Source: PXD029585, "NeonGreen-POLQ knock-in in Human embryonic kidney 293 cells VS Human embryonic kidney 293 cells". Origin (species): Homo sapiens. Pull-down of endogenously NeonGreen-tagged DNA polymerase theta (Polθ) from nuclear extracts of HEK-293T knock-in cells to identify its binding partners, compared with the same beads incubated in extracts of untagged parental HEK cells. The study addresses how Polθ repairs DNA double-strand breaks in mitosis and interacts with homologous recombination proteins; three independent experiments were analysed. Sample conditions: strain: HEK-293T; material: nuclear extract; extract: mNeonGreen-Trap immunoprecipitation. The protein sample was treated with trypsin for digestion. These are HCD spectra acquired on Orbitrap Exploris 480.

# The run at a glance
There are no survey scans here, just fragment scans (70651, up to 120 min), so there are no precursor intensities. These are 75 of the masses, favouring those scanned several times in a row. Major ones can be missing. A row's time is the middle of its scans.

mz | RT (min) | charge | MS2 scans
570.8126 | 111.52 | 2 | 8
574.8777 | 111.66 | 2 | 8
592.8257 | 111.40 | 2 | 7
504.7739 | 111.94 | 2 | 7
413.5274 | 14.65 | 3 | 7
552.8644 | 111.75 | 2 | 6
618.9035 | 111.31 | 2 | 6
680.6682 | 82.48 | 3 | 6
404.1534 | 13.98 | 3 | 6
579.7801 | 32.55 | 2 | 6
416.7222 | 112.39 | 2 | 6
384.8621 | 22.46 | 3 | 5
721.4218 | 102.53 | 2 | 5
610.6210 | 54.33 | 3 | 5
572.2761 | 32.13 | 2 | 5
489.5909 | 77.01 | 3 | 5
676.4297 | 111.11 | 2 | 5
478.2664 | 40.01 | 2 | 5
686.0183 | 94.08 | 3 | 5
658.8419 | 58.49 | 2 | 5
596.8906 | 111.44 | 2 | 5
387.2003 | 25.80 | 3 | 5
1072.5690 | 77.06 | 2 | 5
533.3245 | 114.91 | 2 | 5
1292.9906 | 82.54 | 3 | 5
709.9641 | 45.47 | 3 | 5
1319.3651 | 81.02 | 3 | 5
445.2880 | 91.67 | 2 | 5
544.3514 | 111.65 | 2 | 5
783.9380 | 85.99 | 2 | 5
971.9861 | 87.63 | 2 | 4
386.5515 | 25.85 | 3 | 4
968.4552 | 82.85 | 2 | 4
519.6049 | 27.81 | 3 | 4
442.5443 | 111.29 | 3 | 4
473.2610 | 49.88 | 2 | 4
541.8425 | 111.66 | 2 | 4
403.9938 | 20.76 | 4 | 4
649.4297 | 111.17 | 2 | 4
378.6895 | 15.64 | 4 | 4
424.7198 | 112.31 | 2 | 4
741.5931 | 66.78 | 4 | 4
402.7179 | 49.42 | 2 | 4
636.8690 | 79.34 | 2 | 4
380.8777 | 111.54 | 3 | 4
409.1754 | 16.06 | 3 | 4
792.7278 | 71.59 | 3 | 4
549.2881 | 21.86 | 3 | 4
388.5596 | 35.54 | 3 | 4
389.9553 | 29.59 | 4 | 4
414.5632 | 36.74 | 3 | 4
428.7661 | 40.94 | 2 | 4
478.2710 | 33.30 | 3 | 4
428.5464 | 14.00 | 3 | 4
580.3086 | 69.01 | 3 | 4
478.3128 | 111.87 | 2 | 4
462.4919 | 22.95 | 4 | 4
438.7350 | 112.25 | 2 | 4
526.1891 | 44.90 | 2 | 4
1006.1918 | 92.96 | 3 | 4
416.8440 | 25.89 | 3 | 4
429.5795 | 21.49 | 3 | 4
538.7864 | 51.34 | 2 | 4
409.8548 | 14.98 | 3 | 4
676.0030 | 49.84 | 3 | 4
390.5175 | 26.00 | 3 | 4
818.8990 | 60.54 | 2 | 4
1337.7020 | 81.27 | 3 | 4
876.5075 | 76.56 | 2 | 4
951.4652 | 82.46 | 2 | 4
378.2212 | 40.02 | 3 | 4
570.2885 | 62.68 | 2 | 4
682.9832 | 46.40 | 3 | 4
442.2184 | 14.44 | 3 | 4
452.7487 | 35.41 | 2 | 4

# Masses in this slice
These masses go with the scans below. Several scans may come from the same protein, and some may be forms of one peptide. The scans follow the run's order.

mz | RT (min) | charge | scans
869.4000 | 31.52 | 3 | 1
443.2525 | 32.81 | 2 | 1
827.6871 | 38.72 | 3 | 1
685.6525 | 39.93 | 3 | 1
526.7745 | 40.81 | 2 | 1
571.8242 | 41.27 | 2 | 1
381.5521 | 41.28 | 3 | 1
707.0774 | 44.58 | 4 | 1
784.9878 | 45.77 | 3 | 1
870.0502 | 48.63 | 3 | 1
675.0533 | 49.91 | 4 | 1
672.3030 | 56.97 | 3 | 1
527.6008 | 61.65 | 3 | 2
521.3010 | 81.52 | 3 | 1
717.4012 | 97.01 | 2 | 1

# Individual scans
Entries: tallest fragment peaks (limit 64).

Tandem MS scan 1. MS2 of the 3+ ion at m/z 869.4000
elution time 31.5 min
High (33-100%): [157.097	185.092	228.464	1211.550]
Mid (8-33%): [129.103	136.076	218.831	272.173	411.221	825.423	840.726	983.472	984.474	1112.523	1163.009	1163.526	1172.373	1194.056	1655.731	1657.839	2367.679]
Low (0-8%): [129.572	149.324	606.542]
Peptide candidates: {"SPPSTGSTYGSSQKEESAASGGAAYTK": 0.60}
Explained peaks: 129.103: y1-H2O; 136.076: imm Y; 157.097: a2; 185.092: b2; 411.221: y3; 825.423: y9; 983.472: y11; 984.474: y11 13C; 1112.523: y12; 1163.009: y24 2+; 1211.550: y25 2+

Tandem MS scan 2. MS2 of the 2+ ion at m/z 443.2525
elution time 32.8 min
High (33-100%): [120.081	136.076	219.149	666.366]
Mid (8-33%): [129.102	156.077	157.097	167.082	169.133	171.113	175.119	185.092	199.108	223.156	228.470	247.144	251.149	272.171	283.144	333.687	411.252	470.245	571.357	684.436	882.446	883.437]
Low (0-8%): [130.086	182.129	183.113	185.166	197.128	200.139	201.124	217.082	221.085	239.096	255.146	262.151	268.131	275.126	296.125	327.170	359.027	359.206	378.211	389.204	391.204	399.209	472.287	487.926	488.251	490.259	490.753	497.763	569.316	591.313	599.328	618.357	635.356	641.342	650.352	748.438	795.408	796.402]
Peptide candidates: {"HLM(ox)LLSR": 0.90}
Explained peaks: 175.119: y1; 223.156: a2; 251.149: b2; 262.151: y2; 411.252: precursor-CH4SO 2+; 571.357: y5-CH4SO; 635.356: y5; 684.436: y6-CH4SO; 748.438: y6
Probable co-eluting peptide: FVTPSEPVAHSR, 3+, precursor 442.90. Ions: 247.144: b2; 399.209: y3; 470.245: y4; 569.316: y5; 666.366: y6; 795.408: y7; 882.446: y8

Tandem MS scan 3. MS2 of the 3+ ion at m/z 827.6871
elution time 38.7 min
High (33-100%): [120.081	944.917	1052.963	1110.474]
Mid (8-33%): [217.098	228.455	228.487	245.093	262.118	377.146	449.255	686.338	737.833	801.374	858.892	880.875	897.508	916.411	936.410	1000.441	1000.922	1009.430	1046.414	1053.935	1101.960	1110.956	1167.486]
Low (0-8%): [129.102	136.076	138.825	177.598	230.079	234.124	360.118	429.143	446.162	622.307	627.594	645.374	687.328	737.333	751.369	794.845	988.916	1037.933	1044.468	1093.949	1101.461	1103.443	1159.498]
Peptide candidates: {"FNDSEGDDTEETEDYRQFRK": 0.99}
Explained peaks: 120.081: imm F; 129.102: y1-H2O; 136.076: imm Y; 230.079: ND internal; 234.124: a2; 245.093: b2-NH3; 262.118: b2; 360.118: b3-NH3; 377.146: b3; 446.162: b4-H2O; 449.255: y6 2+; 686.338: y10 2+; 801.374: y12 2+; 858.892: y13 2+; 897.508: y6; 916.411: y14 2+; 936.410: y15-NH3 2+; 944.917: y15 2+; 1000.441: y16-H2O 2+; 1000.922: y16-NH3 2+; 1009.430: y16 2+; 1052.963: y17 2+; 1101.461: y18-H2O 2+; 1101.960: y18-NH3 2+; 1110.474: y18 2+; 1167.486: y19 2+

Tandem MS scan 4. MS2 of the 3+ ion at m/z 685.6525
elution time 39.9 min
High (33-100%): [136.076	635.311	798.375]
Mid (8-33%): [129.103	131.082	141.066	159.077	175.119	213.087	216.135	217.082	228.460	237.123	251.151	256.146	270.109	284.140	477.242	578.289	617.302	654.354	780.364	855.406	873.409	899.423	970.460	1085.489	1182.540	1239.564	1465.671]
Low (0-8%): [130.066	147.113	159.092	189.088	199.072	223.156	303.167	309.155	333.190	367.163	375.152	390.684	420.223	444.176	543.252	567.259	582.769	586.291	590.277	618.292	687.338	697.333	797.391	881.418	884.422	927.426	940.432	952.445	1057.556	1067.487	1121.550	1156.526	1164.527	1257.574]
Peptide candidates: {"ASESSKPWPDATYGTGSASR": 0.99}
Explained peaks: 131.082: a2; 136.076: imm Y; 141.066: b2-H2O; 159.077: b2; 159.092: imm W; 175.119: y1; 189.088: SE-CO internal; 199.072: SE-H2O internal; 213.087: PD internal; 216.135: SK internal; 217.082: SE internal; 256.146: PW-CO internal; 270.109: b3-H2O; 284.140: PW internal; 303.167: SSK internal; 309.155: y7-H2O 2+; 333.190: y3; 375.152: b4; 390.684: y8-H2O 2+; 420.223: y4; 444.176: b5-H2O; 477.242: y5; 543.252: b10 2+; 567.259: PWPDA internal; 578.289: y6; 582.769: y12-H2O 2+; 590.277: b6; 617.302: y7-H2O; 618.292: y7-NH3; 635.311: y7; 687.338: b7; 780.364: y8-H2O; 797.391: y15 2+; 798.375: y8; 855.406: b8-H2O; 873.409: b8; 881.418: y9-H2O; 884.422: y17 2+; 899.423: y9; 940.432: y18-NH3 2+; 952.445: b9-H2O; 970.460: b9; 1067.487: b10-H2O; 1085.489: b10; 1156.526: b11; 1164.527: y12-H2O; 1182.540: y12; 1239.564: b12-H2O; 1257.574: b12; 1465.671: y14

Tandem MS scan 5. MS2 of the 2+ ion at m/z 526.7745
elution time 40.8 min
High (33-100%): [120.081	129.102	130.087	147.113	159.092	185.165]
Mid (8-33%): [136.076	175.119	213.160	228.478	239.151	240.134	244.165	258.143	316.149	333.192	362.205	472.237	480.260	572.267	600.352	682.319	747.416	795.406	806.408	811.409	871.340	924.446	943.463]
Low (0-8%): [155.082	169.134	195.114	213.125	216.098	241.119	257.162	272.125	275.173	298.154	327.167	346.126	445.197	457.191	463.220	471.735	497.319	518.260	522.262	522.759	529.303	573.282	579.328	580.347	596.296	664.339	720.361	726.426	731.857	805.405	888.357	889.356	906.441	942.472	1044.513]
Peptide candidates: {"KETDVFWK": 0.99}
Explained peaks: 120.081: imm F; 129.102: y1-H2O; 130.087: y1-NH3; 147.113: y1; 159.092: imm W; 240.134: b2-H2O; 241.119: b2-NH3; 258.143: b2; 316.149: TDV internal; 333.192: y2; 346.126: ETD internal; 457.191: b4-NH3; 463.220: TDVF internal; 480.260: y3; 518.260: precursor-NH3 2+; 573.282: b5; 579.328: y4; 720.361: b6; 795.406: y6; 906.441: b7; 924.446: y7

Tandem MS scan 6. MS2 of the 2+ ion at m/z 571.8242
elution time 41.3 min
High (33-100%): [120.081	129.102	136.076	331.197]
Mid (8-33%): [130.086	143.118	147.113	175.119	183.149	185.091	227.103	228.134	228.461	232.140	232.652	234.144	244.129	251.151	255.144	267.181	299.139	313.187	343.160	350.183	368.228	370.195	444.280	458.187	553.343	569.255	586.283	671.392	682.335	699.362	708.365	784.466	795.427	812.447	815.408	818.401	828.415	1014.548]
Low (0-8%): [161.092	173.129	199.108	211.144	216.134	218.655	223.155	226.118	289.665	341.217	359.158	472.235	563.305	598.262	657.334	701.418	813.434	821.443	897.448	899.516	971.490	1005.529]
Peptide candidates: {"KDDINLLPSK": 0.99}
Explained peaks: 129.102: y1-H2O; 130.086: y1-NH3; 147.113: y1; 216.134: a2; 226.118: b2-H2O; 227.103: b2-NH3; 234.144: y2; 244.129: b2; 313.187: y3-H2O; 331.197: y3; 341.217: INL internal; 343.160: DIN internal; 350.183: b6 2+; 359.158: b3; 444.280: y4; 458.187: DDIN internal; 472.235: b4; 563.305: precursor-NH3 2+; 569.255: b5-NH3; 586.283: b5; 682.335: b6-NH3; 699.362: b6; 795.427: b7-NH3; 812.447: b7; 899.516: y8; 1014.548: y9

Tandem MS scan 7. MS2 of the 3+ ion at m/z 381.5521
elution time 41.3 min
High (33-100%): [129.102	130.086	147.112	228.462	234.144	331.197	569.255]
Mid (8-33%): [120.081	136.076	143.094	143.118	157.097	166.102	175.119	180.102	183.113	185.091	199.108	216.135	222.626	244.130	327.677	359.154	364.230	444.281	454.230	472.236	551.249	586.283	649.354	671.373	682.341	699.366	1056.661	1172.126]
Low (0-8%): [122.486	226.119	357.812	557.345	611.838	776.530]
The same neutral mass as scan 6, at another charge and at about the same time. Recurring here: scan 6's b3, b4, b5, b6, y1, y2, y3 and y4.
Peptide candidates: {"KDDINLLPSK": 0.99}
Explained peaks: 129.102: y1-H2O; 130.086: y1-NH3; 147.112: y1; 157.097: y3-H2O 2+; 166.102: y3 2+; 185.091: PS internal; 216.135: a2; 226.119: b2-H2O; 234.144: y2; 244.130: b2; 331.197: y3; 359.154: b3; 444.281: y4; 454.230: b4-H2O; 472.236: b4; 569.255: b5-NH3; 586.283: b5; 671.373: a6; 682.341: b6-NH3; 699.366: b6

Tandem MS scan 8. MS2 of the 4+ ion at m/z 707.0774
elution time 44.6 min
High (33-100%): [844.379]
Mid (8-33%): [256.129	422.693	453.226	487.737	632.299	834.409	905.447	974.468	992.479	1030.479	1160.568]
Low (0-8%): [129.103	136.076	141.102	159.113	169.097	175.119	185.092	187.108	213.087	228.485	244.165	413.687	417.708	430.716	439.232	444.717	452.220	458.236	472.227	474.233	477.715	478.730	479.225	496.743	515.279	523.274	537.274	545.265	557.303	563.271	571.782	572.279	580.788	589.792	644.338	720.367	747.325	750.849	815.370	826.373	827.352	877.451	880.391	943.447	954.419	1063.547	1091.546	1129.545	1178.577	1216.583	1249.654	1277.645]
Peptide candidates: {"KTAHNSEADLEESFNEHELEPSSPK": 0.90}
Explained peaks: 129.103: y1-H2O; 244.165: y2; 477.715: b9 2+; 515.279: y5; 750.849: y13 2+; 815.370: y14 2+; 954.419: b9
Probable co-eluting peptide: ALRTDYNASVSVPDSSGPER, 3+, precursor 707.68. Ions: 175.119: y1; 458.236: y4; 545.265: y5; 557.303: b5; 632.299: y6; 720.367: b6; 747.325: y7; 834.409: b7; 844.379: y8; 905.447: b8; 943.447: y9; 992.479: b9; 1030.479: y10; 1091.546: b10; 1129.545: y11; 1178.577: b11; 1216.583: y12; 1277.645: b12

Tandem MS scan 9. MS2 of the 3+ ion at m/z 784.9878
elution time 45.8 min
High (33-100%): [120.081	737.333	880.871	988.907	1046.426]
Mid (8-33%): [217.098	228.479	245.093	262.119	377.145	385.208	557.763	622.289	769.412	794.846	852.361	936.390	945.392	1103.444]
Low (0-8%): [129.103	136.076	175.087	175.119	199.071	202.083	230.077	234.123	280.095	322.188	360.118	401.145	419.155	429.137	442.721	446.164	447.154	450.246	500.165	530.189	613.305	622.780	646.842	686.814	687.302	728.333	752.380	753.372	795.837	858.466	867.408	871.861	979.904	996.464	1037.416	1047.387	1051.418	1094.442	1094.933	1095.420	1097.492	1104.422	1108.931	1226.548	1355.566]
Relative to scan 3, this peptide measures about 128.10 Da lighter. The peaks in common include scan 3's b2 and b3. Shifted by that mass, divided by the ion's charge: scan 3's y6 to 769.412 (y5 here), y6 2+ to 385.208 (y5 2+ here), y10 2+ to 622.289 (y9 2+ here), y12 2+ to 737.333 (y11 2+ here), y13 2+ to 794.846 (y12 2+ here).
Peptide candidates: {"FNDSEGDDTEETEDYRQFR": 0.99}
Explained peaks: 120.081: imm F; 136.076: imm Y; 175.119: y1; 202.083: ND-CO internal; 230.077: ND internal; 234.123: a2; 245.093: b2-NH3; 262.119: b2; 322.188: y2; 360.118: b3-NH3; 377.145: b3; 385.208: y5 2+; 442.721: y6 2+; 446.164: b4-H2O; 447.154: b4-NH3; 450.246: y3; 557.763: y8 2+; 622.289: y9 2+; 686.814: y10 2+; 728.333: y11-H2O 2+; 737.333: y11 2+; 752.380: y5-NH3; 769.412: y5; 794.846: y12 2+; 852.361: y13 2+; 867.408: y6-NH3; 871.861: y14-H2O 2+; 880.871: y14 2+; 936.390: y15-H2O 2+; 945.392: y15 2+; 979.904: y16-H2O 2+; 988.907: y16 2+; 1037.416: y17-H2O 2+; 1046.426: y17 2+; 1094.442: y18-H2O 2+; 1094.933: y18-NH3 2+; 1097.492: y8-NH3; 1103.444: y18 2+; 1226.548: y9-NH3

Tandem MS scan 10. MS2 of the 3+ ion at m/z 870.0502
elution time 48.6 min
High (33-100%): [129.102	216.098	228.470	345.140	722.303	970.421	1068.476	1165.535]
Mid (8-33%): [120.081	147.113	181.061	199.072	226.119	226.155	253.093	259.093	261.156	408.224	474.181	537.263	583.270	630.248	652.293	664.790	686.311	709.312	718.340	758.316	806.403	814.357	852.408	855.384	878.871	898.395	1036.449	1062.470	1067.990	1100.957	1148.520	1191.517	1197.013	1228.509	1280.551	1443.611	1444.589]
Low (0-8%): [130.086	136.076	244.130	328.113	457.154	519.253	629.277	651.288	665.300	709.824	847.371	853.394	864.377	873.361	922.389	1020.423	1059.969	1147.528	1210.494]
Peptide candidates: {"SQEEPKDTFEHDPSESIDEFNK": 0.99}
Explained peaks: 120.081: imm F; 129.102: y1-H2O; 130.086: y1-NH3; 147.113: y1; 199.072: b2-NH3; 216.098: b2; 226.155: PK internal; 244.130: y2-NH3; 253.093: HD internal; 259.093: EE internal; 261.156: y2; 328.113: b3-NH3; 345.140: b3; 408.224: y3; 457.154: b4-NH3; 474.181: b4; 519.253: y4-H2O; 537.263: y4; 583.270: y10 2+; 629.277: PSESID internal; 652.293: y5; 664.790: b11 2+; 709.312: y12 2+; 718.340: PKDTFE internal; 722.303: b12 2+; 814.357: b7; 847.371: y14 2+; 852.408: y7; 864.377: precursor-NH3 3+; 878.871: b15 2+; 922.389: b16 2+; 970.421: b17-NH3 2+; 1036.449: b18 2+; 1062.470: b9; 1067.990: y18 2+; 1068.476: y9; 1100.957: b19 2+; 1147.528: y10-H2O; 1148.520: y10-NH3; 1165.535: y10; 1191.517: b10; 1197.013: y20 2+; 1280.551: y11; 1443.611: b12

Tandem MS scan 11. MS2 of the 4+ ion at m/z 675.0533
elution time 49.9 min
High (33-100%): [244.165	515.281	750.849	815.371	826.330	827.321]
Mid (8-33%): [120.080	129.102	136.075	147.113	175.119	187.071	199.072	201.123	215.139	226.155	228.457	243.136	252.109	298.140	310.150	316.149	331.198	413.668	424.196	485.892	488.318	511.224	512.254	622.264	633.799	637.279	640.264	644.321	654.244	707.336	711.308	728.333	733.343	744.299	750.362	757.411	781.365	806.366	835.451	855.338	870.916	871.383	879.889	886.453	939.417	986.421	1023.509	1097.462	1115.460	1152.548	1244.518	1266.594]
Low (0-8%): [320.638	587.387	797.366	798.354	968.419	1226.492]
Against scan 8, the neutral mass is about 128.10 Da lighter. Recurring here: that scan's y2, y5, y13 2+ and y14 2+. Moved by the same mass, divided by the ion's charge: scan 8's b9 to 826.330 (b8 here), b9 2+ to 413.668 (b8 2+ here).
Peptide candidates: {"TAHNSEADLEESFNEHELEPSSPK": 0.99}
Explained peaks: 120.080: imm F; 129.102: y1-H2O; 147.113: y1; 187.071: AD internal; 215.139: LE-CO internal; 226.155: y2-H2O; 243.136: LE internal; 244.165: y2; 252.109: HN internal; 310.150: b3; 320.638: b6 2+; 331.198: y3; 413.668: b8 2+; 424.196: b4; 511.224: b5; 512.254: y9 2+; 515.281: y5; 622.264: b6-H2O; 633.799: y11 2+; 640.264: b6; 644.321: y6; 707.336: y12 2+; 711.308: b7; 750.849: y13 2+; 757.411: y7; 806.366: y14-H2O 2+; 815.371: y14 2+; 826.330: b8; 871.383: y15-NH3 2+; 879.889: y15 2+; 886.453: y8; 939.417: b9; 1023.509: y9; 1152.548: y10; 1266.594: y11

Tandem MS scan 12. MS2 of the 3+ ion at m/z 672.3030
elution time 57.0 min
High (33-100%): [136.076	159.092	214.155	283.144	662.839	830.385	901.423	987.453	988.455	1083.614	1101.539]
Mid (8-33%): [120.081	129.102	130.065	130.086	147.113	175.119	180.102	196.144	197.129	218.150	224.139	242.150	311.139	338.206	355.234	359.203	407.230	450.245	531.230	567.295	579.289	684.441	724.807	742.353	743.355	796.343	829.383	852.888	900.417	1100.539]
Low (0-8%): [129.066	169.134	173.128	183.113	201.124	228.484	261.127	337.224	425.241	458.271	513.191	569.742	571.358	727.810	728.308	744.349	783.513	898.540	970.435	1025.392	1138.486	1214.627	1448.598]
Peptide candidates: {"YFLHDDRDDGVDYWAK": 0.90}
Explained peaks: 120.081: imm F; 129.102: y1-H2O; 130.086: y1-NH3; 136.076: imm Y; 147.113: y1; 159.092: imm W; 201.124: y2-NH3; 218.150: y2; 283.144: a2; 311.139: b2; 531.230: y13 3+; 567.295: y4; 724.807: b12 2+; 727.810: y12 2+; 728.308: y12 2+ 13C; 796.343: y13 2+; 852.888: y14 2+; 1448.598: b12
Probable co-eluting peptide: QLLSASYEFQR, 2+, precursor 671.34. Ions: 175.119: y1; 242.150: b2; 355.234: b3; 450.245: y3; 579.289: y4; 742.353: y5; 829.383: y6; 900.417: y7; 987.453: y8; 1100.539: y9

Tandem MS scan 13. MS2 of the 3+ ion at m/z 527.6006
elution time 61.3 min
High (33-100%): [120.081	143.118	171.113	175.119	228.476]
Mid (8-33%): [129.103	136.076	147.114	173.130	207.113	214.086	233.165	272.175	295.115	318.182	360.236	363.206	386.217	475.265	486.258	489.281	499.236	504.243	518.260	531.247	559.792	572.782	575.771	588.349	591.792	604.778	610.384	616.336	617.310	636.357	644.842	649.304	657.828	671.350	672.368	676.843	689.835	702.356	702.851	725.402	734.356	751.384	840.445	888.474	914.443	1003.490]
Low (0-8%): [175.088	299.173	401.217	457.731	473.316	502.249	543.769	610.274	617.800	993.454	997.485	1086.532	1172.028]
Peptide candidates: unknown

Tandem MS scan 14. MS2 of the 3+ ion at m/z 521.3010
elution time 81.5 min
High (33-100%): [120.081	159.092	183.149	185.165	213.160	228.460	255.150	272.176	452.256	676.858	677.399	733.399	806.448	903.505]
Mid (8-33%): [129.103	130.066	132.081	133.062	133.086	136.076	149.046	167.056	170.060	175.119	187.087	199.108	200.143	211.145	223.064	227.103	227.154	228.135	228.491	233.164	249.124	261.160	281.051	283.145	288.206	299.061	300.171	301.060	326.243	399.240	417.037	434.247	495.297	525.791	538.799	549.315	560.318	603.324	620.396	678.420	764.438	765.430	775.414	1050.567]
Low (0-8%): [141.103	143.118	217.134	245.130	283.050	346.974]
Peptide candidates: {"WIVLFPEGGFLRK": 0.99}
Explained peaks: 120.081: imm F; 129.103: y1-H2O; 159.092: imm W; 185.165: IV-CO internal; 199.108: PE-CO internal; 213.160: IV internal; 217.134: FP-CO internal; 227.103: PE internal; 233.164: LF-CO internal; 245.130: FP internal; 261.160: LF internal; 272.176: a2; 300.171: b2; 326.243: IVL internal; 399.240: b3; 452.256: y8 2+; 525.791: y9 2+; 620.396: y5; 677.399: y6; 806.448: y7; 903.505: y8; 1050.567: y9

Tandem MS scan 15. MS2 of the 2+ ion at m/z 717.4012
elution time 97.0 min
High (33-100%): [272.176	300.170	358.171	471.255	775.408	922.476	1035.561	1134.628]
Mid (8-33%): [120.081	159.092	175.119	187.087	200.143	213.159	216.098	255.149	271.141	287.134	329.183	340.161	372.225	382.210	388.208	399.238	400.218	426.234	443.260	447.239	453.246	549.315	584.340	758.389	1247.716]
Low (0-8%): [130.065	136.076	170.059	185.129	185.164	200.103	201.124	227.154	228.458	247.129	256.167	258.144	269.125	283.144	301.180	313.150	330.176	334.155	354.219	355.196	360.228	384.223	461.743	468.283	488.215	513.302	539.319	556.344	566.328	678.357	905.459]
Compared with scan 14, this peptide measures about 128.09 Da lighter. Recurring here: that scan's b2 and b3. Shifted by that mass, divided by the ion's charge: scan 14's y6 to 549.315 (y5 here), y7 to 678.357 (y6 here), y8 to 775.408 (y7 here), y8 2+ to 388.208 (y7 2+ here), y9 to 922.476 (y8 here).
Peptide candidates: {"WIVLFPEGGFLR": 0.99}
Explained peaks: 120.081: imm F; 159.092: imm W; 175.119: y1; 185.164: IV-CO internal; 213.159: IV internal; 272.176: a2; 300.170: b2; 360.228: VLF internal; 388.208: y7 2+; 399.238: b3; 461.743: y8 2+; 488.215: PEGGF internal; 549.315: y5; 678.357: y6; 758.389: y7-NH3; 775.408: y7; 922.476: y8; 1035.561: y9; 1134.628: y10; 1247.716: y11

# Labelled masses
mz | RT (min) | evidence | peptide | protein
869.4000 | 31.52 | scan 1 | SPPSTGSTYGSSQKEESAASGGAAYTK (uncertain) | THRAP3, if the peptide is right
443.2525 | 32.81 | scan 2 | HLM(ox)LLSR | RFC1
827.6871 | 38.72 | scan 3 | FNDSEGDDTEETEDYRQFRK | BCLAF1
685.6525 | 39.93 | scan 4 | ASESSKPWPDATYGTGSASR | THRAP3
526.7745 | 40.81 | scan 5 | KETDVFWK | RFC1
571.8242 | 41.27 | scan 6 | KDDINLLPSK | TPX2
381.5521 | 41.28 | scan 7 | KDDINLLPSK | TPX2
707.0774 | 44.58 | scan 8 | KTAHNSEADLEESFNEHELEPSSPK | PHF6
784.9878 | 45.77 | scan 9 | FNDSEGDDTEETEDYRQFR | BCLAF1
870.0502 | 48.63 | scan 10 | SQEEPKDTFEHDPSESIDEFNK | BCLAF1
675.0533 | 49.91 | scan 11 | TAHNSEADLEESFNEHELEPSSPK | PHF6
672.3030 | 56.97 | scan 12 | YFLHDDRDDGVDYWAK | BCLAF1
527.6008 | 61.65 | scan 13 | unlabelled | -
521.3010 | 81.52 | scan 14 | WIVLFPEGGFLRK | LPGAT1
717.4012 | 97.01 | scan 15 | WIVLFPEGGFLR | LPGAT1

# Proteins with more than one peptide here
- Scans 2 and 5: 2 peptides of Replication factor C subunit 1 (RFC1, P35251). These scans cover residues 544-551 and 904-910 of its 1148 residues.
- Scans 3, 9, 10 and 12: 4 peptides of Bcl-2-associated transcription factor 1 (BCLAF1, Q9NYF8). These scans cover residues 183-204, 394-413 and 846-861 of its 920 residues.
- Scans 8 and 11: 2 peptides of PHD finger protein 6 (PHF6, Q8IWS0). These scans cover residues 133-157 of its 365 residues.
- Scans 14 and 15: 2 peptides of Acyl-CoA:lysophosphatidylglycerol acyltransferase 1 (LPGAT1, Q92604). These scans cover residues 178-190 of its 370 residues.